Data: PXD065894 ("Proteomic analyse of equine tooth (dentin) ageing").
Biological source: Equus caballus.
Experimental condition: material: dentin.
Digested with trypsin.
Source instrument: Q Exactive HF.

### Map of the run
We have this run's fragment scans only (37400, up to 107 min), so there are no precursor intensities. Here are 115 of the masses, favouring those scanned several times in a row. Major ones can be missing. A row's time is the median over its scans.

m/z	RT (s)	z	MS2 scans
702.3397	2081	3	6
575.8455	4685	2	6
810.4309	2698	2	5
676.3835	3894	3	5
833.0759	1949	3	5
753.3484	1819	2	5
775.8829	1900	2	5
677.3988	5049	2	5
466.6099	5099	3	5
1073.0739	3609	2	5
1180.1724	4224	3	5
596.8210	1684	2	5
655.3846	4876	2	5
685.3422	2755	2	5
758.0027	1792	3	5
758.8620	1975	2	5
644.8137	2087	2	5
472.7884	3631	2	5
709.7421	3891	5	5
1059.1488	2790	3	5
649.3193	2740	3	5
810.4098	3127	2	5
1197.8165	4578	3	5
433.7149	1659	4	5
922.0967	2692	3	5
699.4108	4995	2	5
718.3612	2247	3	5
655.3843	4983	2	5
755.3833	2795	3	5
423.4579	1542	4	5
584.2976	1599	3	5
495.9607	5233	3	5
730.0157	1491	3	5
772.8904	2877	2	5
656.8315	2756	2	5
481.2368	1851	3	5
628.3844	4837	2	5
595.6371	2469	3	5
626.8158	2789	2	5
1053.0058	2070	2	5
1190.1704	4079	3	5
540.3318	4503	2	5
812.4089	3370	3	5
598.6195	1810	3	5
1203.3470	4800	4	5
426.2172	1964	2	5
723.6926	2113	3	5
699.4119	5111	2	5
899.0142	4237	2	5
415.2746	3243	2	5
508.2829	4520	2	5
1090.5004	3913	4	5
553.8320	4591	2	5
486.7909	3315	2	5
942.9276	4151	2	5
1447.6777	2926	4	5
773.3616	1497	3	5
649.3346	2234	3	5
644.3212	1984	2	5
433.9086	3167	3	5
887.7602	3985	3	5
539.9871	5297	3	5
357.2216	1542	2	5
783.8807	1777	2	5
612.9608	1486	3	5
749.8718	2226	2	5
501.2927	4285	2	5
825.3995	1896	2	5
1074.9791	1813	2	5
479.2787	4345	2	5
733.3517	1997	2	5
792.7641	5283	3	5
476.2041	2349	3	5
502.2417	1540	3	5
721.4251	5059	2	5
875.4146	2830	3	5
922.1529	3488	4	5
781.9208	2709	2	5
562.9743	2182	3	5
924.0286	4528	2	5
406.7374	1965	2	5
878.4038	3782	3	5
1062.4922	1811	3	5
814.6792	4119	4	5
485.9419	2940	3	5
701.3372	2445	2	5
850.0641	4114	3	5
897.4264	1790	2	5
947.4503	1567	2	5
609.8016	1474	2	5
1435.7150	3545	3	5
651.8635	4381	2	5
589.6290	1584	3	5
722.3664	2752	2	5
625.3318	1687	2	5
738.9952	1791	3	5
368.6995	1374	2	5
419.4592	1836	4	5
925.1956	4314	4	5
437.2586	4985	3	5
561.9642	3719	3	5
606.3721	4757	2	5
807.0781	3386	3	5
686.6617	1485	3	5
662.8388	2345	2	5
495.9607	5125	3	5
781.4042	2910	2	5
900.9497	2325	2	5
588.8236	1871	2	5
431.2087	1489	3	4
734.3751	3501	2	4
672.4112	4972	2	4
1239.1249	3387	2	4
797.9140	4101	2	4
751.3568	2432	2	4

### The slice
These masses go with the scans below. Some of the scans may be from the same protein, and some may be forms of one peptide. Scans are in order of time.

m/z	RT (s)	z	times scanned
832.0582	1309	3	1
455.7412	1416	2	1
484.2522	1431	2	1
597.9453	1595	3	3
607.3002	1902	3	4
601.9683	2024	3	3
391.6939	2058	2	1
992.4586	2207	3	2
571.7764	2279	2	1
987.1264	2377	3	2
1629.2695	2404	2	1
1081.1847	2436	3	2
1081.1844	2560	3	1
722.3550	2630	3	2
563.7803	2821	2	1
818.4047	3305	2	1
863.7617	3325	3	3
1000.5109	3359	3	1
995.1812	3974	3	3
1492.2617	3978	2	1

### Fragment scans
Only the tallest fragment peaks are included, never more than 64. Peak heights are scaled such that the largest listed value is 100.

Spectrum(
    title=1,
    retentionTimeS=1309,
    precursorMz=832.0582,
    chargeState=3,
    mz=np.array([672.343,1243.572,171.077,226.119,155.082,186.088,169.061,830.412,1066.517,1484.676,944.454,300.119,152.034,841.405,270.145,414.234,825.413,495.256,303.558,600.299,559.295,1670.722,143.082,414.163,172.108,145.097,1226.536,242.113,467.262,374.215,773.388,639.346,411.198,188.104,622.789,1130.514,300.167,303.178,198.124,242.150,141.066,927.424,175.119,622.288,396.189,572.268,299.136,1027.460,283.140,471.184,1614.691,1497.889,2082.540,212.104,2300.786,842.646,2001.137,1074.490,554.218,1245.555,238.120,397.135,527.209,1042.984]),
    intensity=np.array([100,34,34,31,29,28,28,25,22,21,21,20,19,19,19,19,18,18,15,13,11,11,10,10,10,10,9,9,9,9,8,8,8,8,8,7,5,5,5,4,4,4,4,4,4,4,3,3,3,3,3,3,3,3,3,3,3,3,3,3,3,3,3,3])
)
Fragment assignments: no assignments
Candidate peptides: unidentified

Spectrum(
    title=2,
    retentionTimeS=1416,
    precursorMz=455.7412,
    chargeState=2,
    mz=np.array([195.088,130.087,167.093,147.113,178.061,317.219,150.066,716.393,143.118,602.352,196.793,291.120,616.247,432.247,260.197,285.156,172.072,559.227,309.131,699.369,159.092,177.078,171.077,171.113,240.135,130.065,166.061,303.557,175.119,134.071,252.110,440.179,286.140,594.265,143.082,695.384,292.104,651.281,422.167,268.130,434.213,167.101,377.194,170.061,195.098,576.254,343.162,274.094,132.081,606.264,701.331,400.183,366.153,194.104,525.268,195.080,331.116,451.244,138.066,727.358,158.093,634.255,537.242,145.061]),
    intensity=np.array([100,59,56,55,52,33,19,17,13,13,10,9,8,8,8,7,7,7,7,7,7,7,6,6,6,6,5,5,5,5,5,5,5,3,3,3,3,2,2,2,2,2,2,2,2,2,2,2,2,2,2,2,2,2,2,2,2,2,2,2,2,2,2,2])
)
Fragment assignments:
  147.113 y1
  260.197 y2
  317.219 y3
  432.247 y4
  602.352 y6
  716.393 y7
  195.088 b2
  309.131 b3
  366.153 b4
  594.265 b6
  651.281 b7
  130.087 y1-NH3
  699.369 y7-NH3
  177.078 b2-H2O
  291.120 b3-H2O
  292.104 b3-NH3
  576.254 b6-H2O
  634.255 b7-NH3
  167.093 a2
  143.118 int GL-CO
  171.113 int GL
  172.072 int NG
  252.110 int HN
  285.156 int NGL
  286.140 int GLD
  343.162 int GLDG
  400.183 int NGLD
Candidate peptides:
* GHNGLDGLK (99%)
From: Collagen type I alpha 2 chain (COL1A2, F6RTI8)

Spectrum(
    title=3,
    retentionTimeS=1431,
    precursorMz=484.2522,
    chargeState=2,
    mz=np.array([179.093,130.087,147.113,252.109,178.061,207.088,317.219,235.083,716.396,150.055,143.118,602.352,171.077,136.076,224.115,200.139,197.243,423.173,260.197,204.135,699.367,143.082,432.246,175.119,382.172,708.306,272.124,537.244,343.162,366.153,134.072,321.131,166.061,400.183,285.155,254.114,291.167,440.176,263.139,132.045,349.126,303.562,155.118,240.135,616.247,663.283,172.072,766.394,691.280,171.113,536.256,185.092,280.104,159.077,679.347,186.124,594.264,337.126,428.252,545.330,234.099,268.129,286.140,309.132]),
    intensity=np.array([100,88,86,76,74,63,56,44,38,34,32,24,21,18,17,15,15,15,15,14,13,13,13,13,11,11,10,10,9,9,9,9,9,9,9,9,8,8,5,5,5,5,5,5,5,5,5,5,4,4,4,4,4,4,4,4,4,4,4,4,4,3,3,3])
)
Compared with scan 2, the neutral mass is about 57.02 Da heavier. Shared peaks include scan 2's y1, y2, y3, y4, y6 and y7. Shifted by that mass: that scan's b2 to 252.109, b3 to 366.153, b4 to 423.173, b7 to 708.306.
Fragment assignments:
  147.113 y1
  260.197 y2
  317.219 y3
  432.246 y4
  545.330 y5
  602.352 y6
  716.396 y7
  252.109 b2
  366.153 b3
  423.173 b4
  536.256 b5
  708.306 b7
  130.087 y1-NH3
  699.367 y7-NH3
  234.099 b2-H2O
  349.126 b3-NH3
  691.280 b7-NH3
  224.115 a2
  143.118 int GL-CO
  171.113 int GL
  172.072 int NG
  285.155 int NGL
  286.140 int GLD
  309.132 int HNG
  343.162 int GLDG
  400.183 int NGLD
Candidate peptides:
* (+57.02)-GHNGLDGLK (70%)
* GH(+57.02)NGLDGLK (5%)
Too few site-determining ions to place the modification firmly.
From: Collagen type I alpha 2 chain (COL1A2, F6RTI8), if the peptide is right

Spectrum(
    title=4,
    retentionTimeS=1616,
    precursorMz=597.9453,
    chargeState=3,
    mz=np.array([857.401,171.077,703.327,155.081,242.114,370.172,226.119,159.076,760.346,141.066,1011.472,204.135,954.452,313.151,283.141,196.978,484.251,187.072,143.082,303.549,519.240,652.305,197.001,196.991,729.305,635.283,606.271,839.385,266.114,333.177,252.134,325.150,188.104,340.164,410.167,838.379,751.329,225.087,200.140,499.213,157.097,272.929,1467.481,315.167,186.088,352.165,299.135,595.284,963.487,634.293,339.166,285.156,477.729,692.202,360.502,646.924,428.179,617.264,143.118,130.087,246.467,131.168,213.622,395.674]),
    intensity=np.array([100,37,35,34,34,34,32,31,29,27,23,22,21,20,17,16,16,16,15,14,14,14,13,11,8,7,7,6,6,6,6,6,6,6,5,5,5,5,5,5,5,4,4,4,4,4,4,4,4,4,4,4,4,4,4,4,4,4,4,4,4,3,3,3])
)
Fragment assignments: no assignments
Candidate peptides: unassigned

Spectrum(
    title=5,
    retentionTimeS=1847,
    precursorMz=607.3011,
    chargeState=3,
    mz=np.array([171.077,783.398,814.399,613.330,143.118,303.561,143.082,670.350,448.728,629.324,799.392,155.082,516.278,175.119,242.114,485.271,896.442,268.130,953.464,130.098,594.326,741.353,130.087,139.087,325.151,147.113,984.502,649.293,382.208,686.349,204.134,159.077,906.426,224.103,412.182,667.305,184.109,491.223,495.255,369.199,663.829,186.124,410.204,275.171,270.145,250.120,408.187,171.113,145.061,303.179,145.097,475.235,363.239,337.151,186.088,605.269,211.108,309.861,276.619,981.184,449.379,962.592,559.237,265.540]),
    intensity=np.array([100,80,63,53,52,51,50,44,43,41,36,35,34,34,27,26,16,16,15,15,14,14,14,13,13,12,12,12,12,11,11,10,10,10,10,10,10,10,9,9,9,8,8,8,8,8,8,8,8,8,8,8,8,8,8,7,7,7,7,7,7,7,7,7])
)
Fragment assignments:
  147.113 y1
  204.134 y2
  275.171 y3
  516.278 y6
  613.330 y7
  670.350 y8
  783.398 y9
  896.442 y10
  448.728 y10²⁺
  953.464 y11
  159.077 b2
  667.305 b8
  130.087 y1-NH3
  186.124 y2-H2O
  408.187 b5-H2O
  649.293 b8-H2O
  906.426 b11-H2O
  224.103 int GPS-H2O
  242.114 int GPS
  268.130 int GPP(+15.99)
  325.151 int GPP(+15.99)G
  410.204 int PP(+15.99)GAA
  412.182 int P(+15.99)GPSG
Candidate peptides:
* TGPP(+15.99)GPSGISGP(+15.99)P(+15.99)GPP(+15.99)GAAGK (45%)
* TGPP(+15.99)GPSGISGPP(+15.99)GP(+15.99)P(+15.99)GAAGK (15%)
Too few site-determining ions to place the modification firmly.
From: Collagen type I alpha 2 chain (COL1A2, F6RTI8), if the peptide is right

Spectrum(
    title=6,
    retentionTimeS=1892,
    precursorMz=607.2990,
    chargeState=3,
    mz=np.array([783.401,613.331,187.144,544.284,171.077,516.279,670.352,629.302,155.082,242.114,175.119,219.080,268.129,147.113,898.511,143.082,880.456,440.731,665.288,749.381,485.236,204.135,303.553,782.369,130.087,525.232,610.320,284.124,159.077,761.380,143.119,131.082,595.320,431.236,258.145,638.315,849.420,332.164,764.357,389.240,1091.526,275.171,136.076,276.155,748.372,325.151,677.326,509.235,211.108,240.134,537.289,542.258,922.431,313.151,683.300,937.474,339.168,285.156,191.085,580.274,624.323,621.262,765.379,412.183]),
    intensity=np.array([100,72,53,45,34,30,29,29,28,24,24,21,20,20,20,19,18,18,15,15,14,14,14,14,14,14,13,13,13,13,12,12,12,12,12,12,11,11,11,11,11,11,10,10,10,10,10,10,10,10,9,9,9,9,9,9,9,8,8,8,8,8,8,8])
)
Fragment assignments:
  147.113 y1
  204.135 y2
  275.171 y3
  516.279 y6
  613.331 y7
  670.352 y8
  783.401 y9
  880.456 y10
  440.731 y10²⁺
  937.474 y11
  159.077 b2
  683.300 b8
  130.087 y1-NH3
  258.145 y3-NH3
  665.288 b8-H2O
  922.431 b11-H2O
  131.082 a2
  242.114 int GPS
  268.129 int P(+15.99)GP
  284.124 int GP(+15.99)P(+15.99)
  313.151 int P(+15.99)GAA
  325.151 int GPP(+15.99)G
  339.168 int PP(+15.99)GA
  412.183 int P(+15.99)GPSG
  509.235 int P(+15.99)GPP(+15.99)GA
  525.232 int P(+15.99)P(+15.99)GPSG
Candidate peptides:
* TGP(+15.99)P(+15.99)GPSGISGPP(+15.99)GPP(+15.99)GAAGK (35%)
* TGPP(+15.99)GP(+15.99)SGISGPP(+15.99)GPP(+15.99)GAAGK (35%)
Too few site-determining ions to place the modification firmly.
From: Collagen type I alpha 2 chain (COL1A2, F6RTI8), if the peptide is right

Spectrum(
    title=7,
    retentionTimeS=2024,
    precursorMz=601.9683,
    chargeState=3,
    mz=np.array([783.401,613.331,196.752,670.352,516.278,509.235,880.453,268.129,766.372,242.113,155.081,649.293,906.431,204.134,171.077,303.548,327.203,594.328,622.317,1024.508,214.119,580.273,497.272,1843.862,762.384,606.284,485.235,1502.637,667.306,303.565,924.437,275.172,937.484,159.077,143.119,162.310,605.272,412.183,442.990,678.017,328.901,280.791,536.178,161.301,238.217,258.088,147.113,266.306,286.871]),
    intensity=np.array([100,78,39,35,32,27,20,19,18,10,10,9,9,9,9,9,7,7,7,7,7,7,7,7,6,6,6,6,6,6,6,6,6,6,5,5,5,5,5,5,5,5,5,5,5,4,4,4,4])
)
Fragment assignments:
  147.113 y1
  204.134 y2
  275.172 y3
  516.278 y6
  613.331 y7
  670.352 y8
  783.401 y9
  880.453 y10
  1024.508 y12
  159.077 b2
  667.306 b8
  924.437 b11
  766.372 y9-NH3
  649.293 b8-H2O
  762.384 b9-H2O
  906.431 b11-H2O
  155.081 int GP
  171.077 int P(+15.99)G
  242.113 int GPS
  268.129 int GPP(+15.99)
  412.183 int P(+15.99)GPSG
  509.235 int PP(+15.99)GPSG
Candidate peptides:
* TGPP(+15.99)GPSGISGPP(+15.99)GPP(+15.99)GAAGK (65%)
From: Collagen type I alpha 2 chain (COL1A2, F6RTI8), if the peptide is right

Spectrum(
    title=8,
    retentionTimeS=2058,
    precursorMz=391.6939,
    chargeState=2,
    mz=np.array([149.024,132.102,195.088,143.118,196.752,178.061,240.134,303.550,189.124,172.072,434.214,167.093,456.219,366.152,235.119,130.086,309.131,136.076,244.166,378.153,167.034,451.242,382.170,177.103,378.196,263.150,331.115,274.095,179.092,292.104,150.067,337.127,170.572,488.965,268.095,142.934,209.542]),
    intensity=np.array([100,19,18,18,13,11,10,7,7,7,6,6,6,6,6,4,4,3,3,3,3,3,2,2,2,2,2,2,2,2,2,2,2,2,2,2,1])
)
Relative to scan 2, the neutral mass is about 128.09 Da lighter. The peaks in common include that scan's b2, b3 and b4. Moved by the same mass: that scan's y2 to 132.102 (y1 here), y3 to 189.124 (y2 here).
Fragment assignments:
  132.102 y1
  189.124 y2
  195.088 b2
  309.131 b3
  366.152 b4
  292.104 b3-NH3
  167.093 a2
Candidate peptides:
* GHNGLDGL (98%)
From: Collagen type I alpha 2 chain (COL1A2, F6RTI8)

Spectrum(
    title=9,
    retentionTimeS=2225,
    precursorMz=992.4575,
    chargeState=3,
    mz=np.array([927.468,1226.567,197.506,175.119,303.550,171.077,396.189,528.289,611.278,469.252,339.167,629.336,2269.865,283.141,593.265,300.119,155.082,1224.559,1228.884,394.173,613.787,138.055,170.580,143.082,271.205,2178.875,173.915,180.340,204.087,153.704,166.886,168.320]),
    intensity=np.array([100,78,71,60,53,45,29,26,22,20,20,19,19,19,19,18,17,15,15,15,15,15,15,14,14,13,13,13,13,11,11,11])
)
Fragment assignments:
  175.119 y1
  528.289 y6
  629.336 y7
  927.468 y10
  1226.567 y13
  613.787 y13²⁺
  155.082 b2
  396.189 b5
  611.278 b8
  593.265 b8-H2O
  143.082 int P(+15.99)G-CO
  171.077 int P(+15.99)G
  283.141 int GPQ
  300.119 int GEP(+15.99)
  339.167 int PP(+15.99)GA
Candidate peptides:
* GPP(+15.99)GASGAP(+15.99)GPQGFQGPAGEP(+15.99)GEP(+15.99)GQTGPAGAR (35%)
From: Collagen type I alpha 2 chain (COL1A2, F6RTI8), if the peptide is right

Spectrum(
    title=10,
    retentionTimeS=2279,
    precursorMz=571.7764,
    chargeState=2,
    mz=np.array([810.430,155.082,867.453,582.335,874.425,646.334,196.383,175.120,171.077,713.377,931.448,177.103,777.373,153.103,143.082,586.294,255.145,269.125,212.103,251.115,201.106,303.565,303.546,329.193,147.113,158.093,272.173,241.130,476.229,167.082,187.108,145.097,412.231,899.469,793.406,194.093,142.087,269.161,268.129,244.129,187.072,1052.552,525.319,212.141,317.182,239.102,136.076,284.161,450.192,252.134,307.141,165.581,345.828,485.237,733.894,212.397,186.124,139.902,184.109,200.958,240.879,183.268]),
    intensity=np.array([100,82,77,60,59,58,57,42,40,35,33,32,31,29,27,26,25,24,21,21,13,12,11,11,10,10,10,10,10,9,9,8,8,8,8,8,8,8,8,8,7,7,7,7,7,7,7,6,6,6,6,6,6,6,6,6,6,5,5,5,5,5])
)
Fragment assignments:
  175.120 y1
  272.173 y2
  329.193 y3
  476.229 y4
  646.334 y6
  777.373 y7
  874.425 y8
  931.448 y9
  212.103 b3
  269.125 b4
  158.093 y1-NH3
  255.145 y2-NH3
  412.231 y4-CH4SO
  582.335 y6-CH4SO
  713.377 y7-CH4SO
  810.430 y8-CH4SO
  867.453 y9-CH4SO
  194.093 b3-H2O
  251.115 b4-H2O
  184.109 a3
  241.130 a4
  252.134 int PGP
Candidate peptides:
* GGPGPMGLM(+15.99)GPR (99%)
From: Collagen type I alpha 2 chain (COL1A2, F6RTI8)

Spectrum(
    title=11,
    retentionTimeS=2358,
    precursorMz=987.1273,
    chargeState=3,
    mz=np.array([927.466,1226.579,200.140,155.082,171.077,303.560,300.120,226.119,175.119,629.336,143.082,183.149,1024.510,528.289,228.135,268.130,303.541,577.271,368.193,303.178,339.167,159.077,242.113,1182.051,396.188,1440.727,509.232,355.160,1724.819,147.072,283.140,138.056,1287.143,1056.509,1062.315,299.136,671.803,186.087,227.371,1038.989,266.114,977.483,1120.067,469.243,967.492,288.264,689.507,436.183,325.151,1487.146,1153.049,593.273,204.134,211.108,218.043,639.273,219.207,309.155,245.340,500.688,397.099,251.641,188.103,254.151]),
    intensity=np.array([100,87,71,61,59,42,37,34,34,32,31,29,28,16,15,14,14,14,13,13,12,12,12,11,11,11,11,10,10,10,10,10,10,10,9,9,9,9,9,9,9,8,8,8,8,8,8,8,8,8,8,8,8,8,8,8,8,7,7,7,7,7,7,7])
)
Fragment assignments:
  175.119 y1
  303.178 y3
  528.289 y6
  629.336 y7
  927.466 y10
  1056.509 y11
  1226.579 y13
  155.082 b2
  268.130 b3
  325.151 b4
  396.188 b5
  593.273 b8-H2O
  368.193 a5
  226.119 int GAP
  242.113 int P(+15.99)GA
  283.140 int GPQ
  299.136 int P(+15.99)GQ
  300.120 int GEP(+15.99)
  339.167 int PP(+15.99)GA
  355.160 int PAGE
Candidate peptides:
* GPP(+15.99)GASGAPGPQGFQGPAGEP(+15.99)GEP(+15.99)GQTGPAGAR (35%)
From: Collagen type I alpha 2 chain (COL1A2, F6RTI8), if the peptide is right

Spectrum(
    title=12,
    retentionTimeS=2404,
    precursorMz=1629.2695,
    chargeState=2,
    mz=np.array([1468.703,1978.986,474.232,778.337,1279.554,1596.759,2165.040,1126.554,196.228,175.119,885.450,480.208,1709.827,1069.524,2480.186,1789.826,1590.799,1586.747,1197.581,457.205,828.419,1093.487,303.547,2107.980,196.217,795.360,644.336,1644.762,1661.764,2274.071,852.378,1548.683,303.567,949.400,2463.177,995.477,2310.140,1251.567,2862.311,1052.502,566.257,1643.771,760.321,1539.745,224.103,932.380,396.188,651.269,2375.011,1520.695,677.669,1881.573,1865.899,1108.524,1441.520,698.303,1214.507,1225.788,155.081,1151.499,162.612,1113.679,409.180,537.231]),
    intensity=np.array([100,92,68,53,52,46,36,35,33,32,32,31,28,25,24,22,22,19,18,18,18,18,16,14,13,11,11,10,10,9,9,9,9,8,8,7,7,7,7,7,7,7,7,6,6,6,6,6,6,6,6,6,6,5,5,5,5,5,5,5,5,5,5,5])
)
Fragment assignments: no assignments
Candidate peptides: unidentified

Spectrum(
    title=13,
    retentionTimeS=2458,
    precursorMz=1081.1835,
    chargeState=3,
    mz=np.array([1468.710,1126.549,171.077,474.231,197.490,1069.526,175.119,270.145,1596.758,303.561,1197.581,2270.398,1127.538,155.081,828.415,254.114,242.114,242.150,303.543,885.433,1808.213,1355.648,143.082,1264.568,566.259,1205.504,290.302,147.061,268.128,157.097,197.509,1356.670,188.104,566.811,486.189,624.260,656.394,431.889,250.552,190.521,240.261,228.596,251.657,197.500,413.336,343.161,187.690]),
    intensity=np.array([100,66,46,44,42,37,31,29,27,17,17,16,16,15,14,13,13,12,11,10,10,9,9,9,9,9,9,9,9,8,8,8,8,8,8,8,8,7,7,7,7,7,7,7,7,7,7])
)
Fragment assignments:
  175.119 y1
  474.231 y4
  828.415 y8
  885.433 y9
  1069.526 y11
  1126.549 y12
  1197.581 y13
  1355.648 y15
  1468.710 y16
  1596.758 y18
  155.081 b2
  242.114 b3
  566.259 b7
  143.082 int P(+15.99)G-CO
  157.097 int GV
  171.077 int P(+15.99)G
  242.150 int LGA
  268.128 int GPP(+15.99)
  270.145 int P(+15.99)GV
  343.161 int AP(+15.99)GT
Candidate peptides:
* GPSGPP(+15.99)GPDGNKGEP(+15.99)GVLGAP(+15.99)GTAGPSGPSGLP(+15.99)GER (35%)
From: Collagen type I alpha 2 chain (COL1A2, F6RTI8), if the peptide is right

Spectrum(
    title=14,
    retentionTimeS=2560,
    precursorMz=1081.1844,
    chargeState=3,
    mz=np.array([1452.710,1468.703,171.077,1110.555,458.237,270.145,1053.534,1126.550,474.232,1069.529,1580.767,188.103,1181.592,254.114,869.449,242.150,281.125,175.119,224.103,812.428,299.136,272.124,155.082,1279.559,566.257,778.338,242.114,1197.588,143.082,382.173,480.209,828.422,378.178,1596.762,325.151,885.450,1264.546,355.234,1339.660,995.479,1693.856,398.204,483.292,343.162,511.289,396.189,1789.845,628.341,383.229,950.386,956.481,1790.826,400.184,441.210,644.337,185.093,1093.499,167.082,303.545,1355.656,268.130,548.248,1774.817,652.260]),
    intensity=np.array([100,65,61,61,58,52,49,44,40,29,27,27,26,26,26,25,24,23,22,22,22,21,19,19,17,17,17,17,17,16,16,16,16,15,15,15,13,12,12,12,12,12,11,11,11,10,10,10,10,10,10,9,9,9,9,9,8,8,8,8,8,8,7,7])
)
Fragment assignments:
  175.119 y1
  458.237 y4
  628.341 y6
  812.428 y8
  869.449 y9
  956.481 y10
  1053.534 y11
  1110.555 y12
  1181.592 y13
  1339.660 y15
  1452.710 y16
  1580.767 y18
  1693.856 y19
  155.082 b2
  242.114 b3
  299.136 b4
  396.189 b5
  566.257 b7
  1093.499 b12
  1279.559 b14
  1789.845 b20
  441.210 y4-NH3
  398.204 y8-NH3²⁺
  224.103 b3-H2O
  281.125 b4-H2O
  378.178 b5-H2O
  548.248 b7-H2O
  143.082 int P(+15.99)G-CO
  167.082 int PS-H2O
  171.077 int P(+15.99)G
  185.093 int PS
  242.150 int LGA
  254.114 int P(+15.99)GT-H2O
  268.130 int GPP(+15.99)
  270.145 int P(+15.99)GV
  272.124 int P(+15.99)GT
  325.151 int GPP(+15.99)G
  343.162 int AP(+15.99)GT
  383.229 int P(+15.99)GVL
  400.184 int P(+15.99)GTAG
  511.289 int P(+15.99)GVLGA
Candidate peptides:
* GPSGPP(+15.99)GP(+15.99)DGNKGEP(+15.99)GVLGAP(+15.99)GTAGPSGPSGLPGER (70%)
From: Collagen type I alpha 2 chain (COL1A2, F6RTI8), if the peptide is right

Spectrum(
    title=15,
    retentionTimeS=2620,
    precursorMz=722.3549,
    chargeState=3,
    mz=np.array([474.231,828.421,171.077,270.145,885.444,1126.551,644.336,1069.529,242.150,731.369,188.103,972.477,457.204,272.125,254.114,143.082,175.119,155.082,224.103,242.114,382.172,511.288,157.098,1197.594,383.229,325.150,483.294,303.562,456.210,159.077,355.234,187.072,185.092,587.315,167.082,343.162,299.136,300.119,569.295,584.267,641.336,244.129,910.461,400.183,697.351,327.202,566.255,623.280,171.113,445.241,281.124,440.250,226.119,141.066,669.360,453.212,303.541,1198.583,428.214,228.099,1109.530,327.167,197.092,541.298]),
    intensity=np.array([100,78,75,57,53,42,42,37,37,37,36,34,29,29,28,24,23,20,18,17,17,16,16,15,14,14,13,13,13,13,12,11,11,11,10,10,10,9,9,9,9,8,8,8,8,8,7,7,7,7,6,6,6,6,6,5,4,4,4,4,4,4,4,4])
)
Fragment assignments:
  175.119 y1
  474.231 y4
  587.315 y5
  644.336 y6
  731.369 y7
  828.421 y8
  885.444 y9
  972.477 y10
  1069.529 y11
  1126.551 y12
  1197.594 y13
  187.072 b2
  300.119 b3
  456.210 b5
  569.295 b6
  697.351 b8
  457.204 y4-NH3
  1109.530 y12-NH3
  159.077 a2
  272.125 a3
  428.214 a5
  541.298 a6
  669.360 a8
  143.082 int P(+15.99)G-CO
  155.082 int GP
  157.098 int GV
  171.077 int P(+15.99)G
  171.113 int LG
  185.092 int AP(+15.99)
  226.119 int AGP
  242.114 int GAP(+15.99)
  242.150 int LGA
  270.145 int P(+15.99)GV
  299.136 int GAP(+15.99)G
  327.167 int TAGP
  327.202 int GVLG
  343.162 int AP(+15.99)GT
  383.229 int P(+15.99)GVL
  400.183 int P(+15.99)GTAG
  440.250 int P(+15.99)GVLG
  511.288 int P(+15.99)GVLGA
Candidate peptides:
* GEP(+15.99)GVLGAP(+15.99)GTAGPSGPSGLP(+15.99)GER (75%)
From: Collagen type I alpha 2 chain (COL1A2, F6RTI8), if the peptide is right

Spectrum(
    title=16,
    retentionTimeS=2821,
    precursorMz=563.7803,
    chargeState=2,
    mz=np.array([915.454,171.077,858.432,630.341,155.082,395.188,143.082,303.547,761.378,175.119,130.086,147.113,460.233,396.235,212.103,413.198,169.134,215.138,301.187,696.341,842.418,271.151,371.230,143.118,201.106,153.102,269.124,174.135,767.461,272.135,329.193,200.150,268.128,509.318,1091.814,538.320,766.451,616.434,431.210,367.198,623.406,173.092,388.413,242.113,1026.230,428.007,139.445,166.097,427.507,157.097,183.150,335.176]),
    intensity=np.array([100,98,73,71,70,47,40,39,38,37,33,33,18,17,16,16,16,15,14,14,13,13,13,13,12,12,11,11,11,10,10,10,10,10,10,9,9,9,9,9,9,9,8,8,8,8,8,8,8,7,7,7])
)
Against scan 10, this peptide measures about 15.99 Da lighter. Recurring here: scan 10's b3, b4, y1 and y3. Shifted by that mass: that scan's y4 to 460.233, y6 to 630.341, y7 to 761.378, y8 to 858.432, y9 to 915.454.
Fragment assignments:
  175.119 y1
  329.193 y3
  460.233 y4
  630.341 y6
  761.378 y7
  858.432 y8
  915.454 y9
  212.103 b3
  269.124 b4
Candidate peptides:
* GGPGPMGLMGPR (99%)
From: Collagen type I alpha 2 chain (COL1A2, F6RTI8)

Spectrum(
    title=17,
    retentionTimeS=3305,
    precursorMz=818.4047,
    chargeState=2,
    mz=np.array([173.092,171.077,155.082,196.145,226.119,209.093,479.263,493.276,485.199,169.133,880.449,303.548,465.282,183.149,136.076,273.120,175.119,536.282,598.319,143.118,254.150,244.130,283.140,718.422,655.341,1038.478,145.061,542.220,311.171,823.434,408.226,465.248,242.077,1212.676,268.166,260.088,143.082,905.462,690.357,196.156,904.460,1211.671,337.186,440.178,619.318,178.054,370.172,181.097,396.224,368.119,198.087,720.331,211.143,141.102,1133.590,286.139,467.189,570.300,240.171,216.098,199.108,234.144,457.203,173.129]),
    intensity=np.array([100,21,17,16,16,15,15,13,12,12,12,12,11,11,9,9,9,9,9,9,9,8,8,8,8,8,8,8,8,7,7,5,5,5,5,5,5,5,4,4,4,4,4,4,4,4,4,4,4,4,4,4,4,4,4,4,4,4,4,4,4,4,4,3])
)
Fragment assignments:
  173.092 y2
  244.130 y3
  598.319 y7
  655.341 y8
  823.434 y10
  880.449 y11
  1133.590 y14
  145.061 b2
  260.088 b3
  1038.478 b13
  155.082 y2-H2O
  226.119 y3-H2O
  370.172 y5-H2O
  242.077 b3-H2O
  485.199 b6-H2O
  542.220 b7-H2O
  198.087 int GSA-H2O
  216.098 int GSA
  254.150 int VGP
  268.166 int GPI
  273.120 int GSAG
  283.140 int GPAG
  311.171 int GPVG
  479.263 int PVGPAG
  493.276 int PAGPIG
Candidate peptides:
* GSDGSVGPVGPAGPIGSAGP (90%)
From: Collagen type I alpha 2 chain (COL1A2, F6RTI8)

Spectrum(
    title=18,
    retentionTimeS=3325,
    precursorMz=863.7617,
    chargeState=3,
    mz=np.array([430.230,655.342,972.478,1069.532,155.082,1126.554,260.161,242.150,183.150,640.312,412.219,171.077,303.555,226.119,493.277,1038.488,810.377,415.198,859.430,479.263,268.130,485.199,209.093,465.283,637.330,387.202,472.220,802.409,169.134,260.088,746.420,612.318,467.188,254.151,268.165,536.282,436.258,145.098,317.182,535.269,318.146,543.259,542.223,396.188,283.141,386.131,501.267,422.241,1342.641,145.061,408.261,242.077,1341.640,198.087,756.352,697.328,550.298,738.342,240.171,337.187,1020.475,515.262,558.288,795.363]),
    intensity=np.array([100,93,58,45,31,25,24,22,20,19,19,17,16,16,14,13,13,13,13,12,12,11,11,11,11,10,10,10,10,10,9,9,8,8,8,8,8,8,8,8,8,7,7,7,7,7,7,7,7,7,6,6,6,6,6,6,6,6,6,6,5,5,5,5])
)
Relative to scan 17, the neutral mass is about 953.47 Da heavier. Shared peaks include that scan's b2, b3 and b13. Shifted by that mass: scan 17's y2 to 1126.554 (y12 here).
Fragment assignments:
  260.161 y2
  317.182 y3
  430.230 y4
  501.267 y5
  558.288 y6
  655.342 y7
  802.409 y8
  859.430 y9
  972.478 y10
  1069.532 y11
  535.269 y11²⁺
  1126.554 y12
  1341.640 y15
  145.061 b2
  260.088 b3
  756.352 b9
  1038.488 b13
  242.150 y2-H2O
  412.219 y4-H2O
  242.077 b3-H2O
  386.131 b5-H2O
  485.199 b6-H2O
  542.223 b7-H2O
  738.342 b9-H2O
  795.363 b10-H2O
  1020.475 b13-H2O
  155.082 int GP
  171.077 int P(+15.99)G
  226.119 int GPA
  254.151 int VGP
  268.130 int GPP(+15.99)
  268.165 int GPI
  283.141 int GPAG
  318.146 int P(+15.99)GF
  396.188 int PGAP(+15.99)G
  415.198 int PP(+15.99)GF
  422.241 int PVGPA
  436.258 int PAGPI
  472.220 int P(+15.99)GFPG
  479.263 int PVGPAG
  493.277 int PAGPIG
  543.259 int P(+15.99)GFPGA
  1342.641 y15 iso1
Candidate peptides:
* GSDGSVGPVGPAGPIGSAGPP(+15.99)GFPGAP(+15.99)GP(+15.99)K (75%)
From: Collagen type I alpha 2 chain (COL1A2, F6RTI8), if the peptide is right

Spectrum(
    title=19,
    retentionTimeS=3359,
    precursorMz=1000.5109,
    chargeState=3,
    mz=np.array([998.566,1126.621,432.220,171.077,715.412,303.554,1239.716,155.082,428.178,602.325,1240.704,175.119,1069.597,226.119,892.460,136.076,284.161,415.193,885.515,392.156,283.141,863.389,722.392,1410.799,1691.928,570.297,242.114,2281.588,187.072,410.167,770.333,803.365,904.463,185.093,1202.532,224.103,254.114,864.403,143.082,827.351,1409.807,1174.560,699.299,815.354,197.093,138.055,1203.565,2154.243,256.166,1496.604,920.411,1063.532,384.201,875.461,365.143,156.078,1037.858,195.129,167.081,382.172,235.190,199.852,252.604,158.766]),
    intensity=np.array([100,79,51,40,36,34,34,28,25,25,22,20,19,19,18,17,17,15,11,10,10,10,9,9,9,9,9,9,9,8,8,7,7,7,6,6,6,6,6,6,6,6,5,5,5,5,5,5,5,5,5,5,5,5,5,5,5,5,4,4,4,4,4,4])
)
Fragment assignments:
  175.119 y1
  432.220 y4
  602.325 y6
  715.412 y7
  885.515 y9
  998.566 y10
  1069.597 y11
  1126.621 y12
  1239.716 y13
  1409.807 y15
  1691.928 y18
  155.082 b2
  242.114 b3
  428.178 b5
  699.299 b8
  770.333 b9
  827.351 b10
  415.193 y4-NH3
  224.103 b3-H2O
  410.167 b5-H2O
  143.082 int P(+15.99)G-CO
  167.081 int PS-H2O
  171.077 int P(+15.99)G
  185.093 int PS
  187.072 int GE
  226.119 int PQ
  283.141 int GPQ
  284.161 int P(+15.99)GI
  1410.799 y15 iso1
Candidate peptides:
* GPSGEP(+15.99)GTAGPP(+15.99)GTP(+15.99)GPQGLLGAP(+15.99)GILGLP(+15.99)GSR (60%)
From: Collagen type I alpha 2 chain (COL1A2, F6RTI8), if the peptide is right

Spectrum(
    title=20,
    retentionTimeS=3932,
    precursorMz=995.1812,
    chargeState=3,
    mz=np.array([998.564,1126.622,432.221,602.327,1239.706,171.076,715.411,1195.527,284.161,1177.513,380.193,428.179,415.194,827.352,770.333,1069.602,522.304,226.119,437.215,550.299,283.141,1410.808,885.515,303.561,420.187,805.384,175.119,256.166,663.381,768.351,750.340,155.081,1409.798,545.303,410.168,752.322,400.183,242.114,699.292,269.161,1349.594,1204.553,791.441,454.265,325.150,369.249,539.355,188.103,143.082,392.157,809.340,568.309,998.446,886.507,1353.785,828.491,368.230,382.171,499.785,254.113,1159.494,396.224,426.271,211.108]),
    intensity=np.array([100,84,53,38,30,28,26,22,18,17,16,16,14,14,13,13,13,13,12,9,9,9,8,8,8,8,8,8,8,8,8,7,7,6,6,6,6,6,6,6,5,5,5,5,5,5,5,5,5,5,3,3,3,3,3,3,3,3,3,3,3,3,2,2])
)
Fragment assignments:
  175.119 y1
  432.221 y4
  545.303 y5
  602.327 y6
  715.411 y7
  828.491 y8
  885.515 y9
  998.564 y10
  499.785 y10²⁺
  1069.602 y11
  1126.622 y12
  1239.706 y13
  155.081 b2
  242.114 b3
  428.179 b5
  699.292 b8
  770.333 b9
  827.352 b10
  1195.527 b14
  1349.594 b16
  415.194 y4-NH3
  410.168 b5-H2O
  752.322 b9-H2O
  809.340 b10-H2O
  1177.513 b14-H2O
  400.183 a5
  143.082 int P(+15.99)G-CO
  171.076 int P(+15.99)G
  211.108 int PP(+15.99)
  226.119 int PQ
  283.141 int GPQ
  284.161 int P(+15.99)GI
  325.150 int GPP(+15.99)G
  380.193 int PGPQ
  396.224 int PQGL
  437.215 int PGPQG
  454.265 int P(+15.99)GILG
  550.299 int PGPQGL
Candidate peptides:
* GPSGEP(+15.99)GTAGPP(+15.99)GTPGPQGLLGAP(+15.99)GILGLP(+15.99)GSR (70%)
From: Collagen type I alpha 2 chain (COL1A2, F6RTI8), if the peptide is right

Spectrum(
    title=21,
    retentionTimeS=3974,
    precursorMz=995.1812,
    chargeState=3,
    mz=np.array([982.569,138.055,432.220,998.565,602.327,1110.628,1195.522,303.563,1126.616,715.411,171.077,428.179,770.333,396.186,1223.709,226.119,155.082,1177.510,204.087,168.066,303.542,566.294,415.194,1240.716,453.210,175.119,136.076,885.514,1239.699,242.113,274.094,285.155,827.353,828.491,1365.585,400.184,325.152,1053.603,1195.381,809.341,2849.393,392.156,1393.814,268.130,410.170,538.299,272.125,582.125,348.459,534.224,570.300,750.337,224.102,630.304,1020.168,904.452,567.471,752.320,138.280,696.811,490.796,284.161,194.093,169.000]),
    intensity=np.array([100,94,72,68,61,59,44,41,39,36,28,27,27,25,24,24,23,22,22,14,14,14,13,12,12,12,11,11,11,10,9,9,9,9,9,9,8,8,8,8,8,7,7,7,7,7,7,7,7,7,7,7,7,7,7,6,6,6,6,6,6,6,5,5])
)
Fragment assignments:
  175.119 y1
  432.220 y4
  602.327 y6
  715.411 y7
  828.491 y8
  885.514 y9
  982.569 y10
  1053.603 y11
  1110.628 y12
  1223.709 y13
  1393.814 y15
  155.082 b2
  242.113 b3
  428.179 b5
  770.333 b9
  827.353 b10
  1195.522 b14
  1365.585 b16
  415.194 y4-NH3
  224.102 b3-H2O
  410.170 b5-H2O
  752.320 b9-H2O
  809.341 b10-H2O
  1177.510 b14-H2O
  400.184 a5
  171.077 int P(+15.99)G
  226.119 int PQ
  268.130 int GPP(+15.99)
  272.125 int P(+15.99)GT
  284.161 int GLP(+15.99)
  325.152 int GPP(+15.99)G
  396.186 int P(+15.99)GPQ
  453.210 int P(+15.99)GPQG
  566.294 int P(+15.99)GPQGL
Candidate peptides:
* GPSGEP(+15.99)GTAGPP(+15.99)GTP(+15.99)GPQGLLGAPGILGLP(+15.99)GSR (70%)
From: Collagen type I alpha 2 chain (COL1A2, F6RTI8), if the peptide is right

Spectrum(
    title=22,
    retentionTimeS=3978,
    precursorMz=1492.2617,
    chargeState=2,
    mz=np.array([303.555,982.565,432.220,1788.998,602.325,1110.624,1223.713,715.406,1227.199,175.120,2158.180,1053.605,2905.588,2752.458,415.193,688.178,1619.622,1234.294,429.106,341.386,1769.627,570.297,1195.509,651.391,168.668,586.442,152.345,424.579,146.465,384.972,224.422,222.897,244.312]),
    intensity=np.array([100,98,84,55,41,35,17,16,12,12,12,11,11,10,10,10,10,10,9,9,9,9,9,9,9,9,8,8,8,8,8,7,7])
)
Fragment assignments:
  175.120 y1
  432.220 y4
  602.325 y6
  715.406 y7
  982.565 y10
  1053.605 y11
  1110.624 y12
  1223.713 y13
  1788.998 y19
  1195.509 b14
  415.193 y4-NH3
Candidate peptides:
* GPSGEP(+15.99)GTAGPP(+15.99)GTP(+15.99)GPQGLLGAPGILGLP(+15.99)GSR (30%)
From: Collagen type I alpha 2 chain (COL1A2, F6RTI8), if the peptide is right

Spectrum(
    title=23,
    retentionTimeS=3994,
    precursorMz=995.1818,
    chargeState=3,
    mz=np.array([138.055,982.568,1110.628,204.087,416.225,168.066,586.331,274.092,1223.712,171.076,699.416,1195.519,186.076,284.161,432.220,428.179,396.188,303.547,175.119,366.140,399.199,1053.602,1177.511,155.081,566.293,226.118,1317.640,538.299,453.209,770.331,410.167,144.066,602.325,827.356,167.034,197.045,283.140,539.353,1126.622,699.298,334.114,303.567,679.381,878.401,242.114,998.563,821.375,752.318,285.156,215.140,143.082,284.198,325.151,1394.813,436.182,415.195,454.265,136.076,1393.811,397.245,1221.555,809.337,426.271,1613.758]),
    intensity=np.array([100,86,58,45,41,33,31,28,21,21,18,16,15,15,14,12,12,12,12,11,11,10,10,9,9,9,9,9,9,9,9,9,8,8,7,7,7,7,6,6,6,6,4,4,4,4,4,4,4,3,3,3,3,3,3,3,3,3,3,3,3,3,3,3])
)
Fragment assignments:
  175.119 y1
  416.225 y4
  586.331 y6
  699.416 y7
  982.568 y10
  1053.602 y11
  1110.628 y12
  1223.712 y13
  1393.811 y15
  155.081 b2
  242.114 b3
  428.179 b5
  699.298 b8
  770.331 b9
  827.356 b10
  1195.519 b14
  399.199 y4-NH3
  285.156 y6-NH3²⁺
  410.167 b5-H2O
  752.318 b9-H2O
  809.337 b10-H2O
  1177.511 b14-H2O
  143.082 int P(+15.99)G-CO
  171.076 int P(+15.99)G
  226.118 int PQ
  283.140 int GPQ
  284.161 int P(+15.99)GI
  284.198 int GLL
  325.151 int GPP(+15.99)G
  396.188 int P(+15.99)GPQ
  397.245 int P(+15.99)GIL
  453.209 int P(+15.99)GPQG
  454.265 int P(+15.99)GILG
  566.293 int P(+15.99)GPQGL
  1394.813 y15 iso1
Candidate peptides:
* GPSGEP(+15.99)GTAGPP(+15.99)GTP(+15.99)GPQGLLGAP(+15.99)GILGLPGSR (65%)
From: Collagen type I alpha 2 chain (COL1A2, F6RTI8), if the peptide is right

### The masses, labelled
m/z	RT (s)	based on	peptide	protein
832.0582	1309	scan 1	unknown	-
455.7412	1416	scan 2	GHNGLDGLK	COL1A2
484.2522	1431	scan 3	(+57.02)-GHNGLDGLK (uncertain)	COL1A2, if the peptide is right
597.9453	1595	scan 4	unknown	-
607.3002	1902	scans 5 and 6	TGPP(+15.99)GPSGISGP(+15.99)P(+15.99)GPP(+15.99)GAAGK (only a guess)	COL1A2, if the peptide is right
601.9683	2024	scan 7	TGPP(+15.99)GPSGISGPP(+15.99)GPP(+15.99)GAAGK (uncertain)	COL1A2, if the peptide is right
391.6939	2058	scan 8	GHNGLDGL	COL1A2
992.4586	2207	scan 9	GPP(+15.99)GASGAP(+15.99)GPQGFQGPAGEP(+15.99)GEP(+15.99)GQTGPAGAR (only a guess)	COL1A2, if the peptide is right
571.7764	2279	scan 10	GGPGPMGLM(+15.99)GPR	COL1A2
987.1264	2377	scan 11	GPP(+15.99)GASGAPGPQGFQGPAGEP(+15.99)GEP(+15.99)GQTGPAGAR (only a guess)	COL1A2, if the peptide is right
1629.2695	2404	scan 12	unknown	-
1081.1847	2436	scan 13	GPSGPP(+15.99)GPDGNKGEP(+15.99)GVLGAP(+15.99)GTAGPSGPSGLP(+15.99)GER (only a guess)	COL1A2, if the peptide is right
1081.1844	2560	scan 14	GPSGPP(+15.99)GP(+15.99)DGNKGEP(+15.99)GVLGAP(+15.99)GTAGPSGPSGLPGER (uncertain)	COL1A2, if the peptide is right
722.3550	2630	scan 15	GEP(+15.99)GVLGAP(+15.99)GTAGPSGPSGLP(+15.99)GER (uncertain)	COL1A2, if the peptide is right
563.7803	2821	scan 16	GGPGPMGLMGPR	COL1A2
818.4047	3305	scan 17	GSDGSVGPVGPAGPIGSAGP	COL1A2
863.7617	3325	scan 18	GSDGSVGPVGPAGPIGSAGPP(+15.99)GFPGAP(+15.99)GP(+15.99)K (uncertain)	COL1A2, if the peptide is right
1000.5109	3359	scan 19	GPSGEP(+15.99)GTAGPP(+15.99)GTP(+15.99)GPQGLLGAP(+15.99)GILGLP(+15.99)GSR (uncertain)	COL1A2, if the peptide is right
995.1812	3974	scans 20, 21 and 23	GPSGEP(+15.99)GTAGPP(+15.99)GTPGPQGLLGAP(+15.99)GILGLP(+15.99)GSR (uncertain)	COL1A2, if the peptide is right
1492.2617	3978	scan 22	GPSGEP(+15.99)GTAGPP(+15.99)GTP(+15.99)GPQGLLGAPGILGLP(+15.99)GSR (only a guess)	COL1A2, if the peptide is right

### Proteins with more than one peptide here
- Scans 2, 8, 10, 16 and 17: 4 peptides of Collagen type I alpha 2 chain (COL1A2, F6RTI8). These scans cover residues 86-97, 179-187 and 233-252 of its 1364 residues. Scans 3, 5, 6, 7, 9, 11, 13, 14, 15, 18, 19, 20, 21, 22 and 23 may belong here too.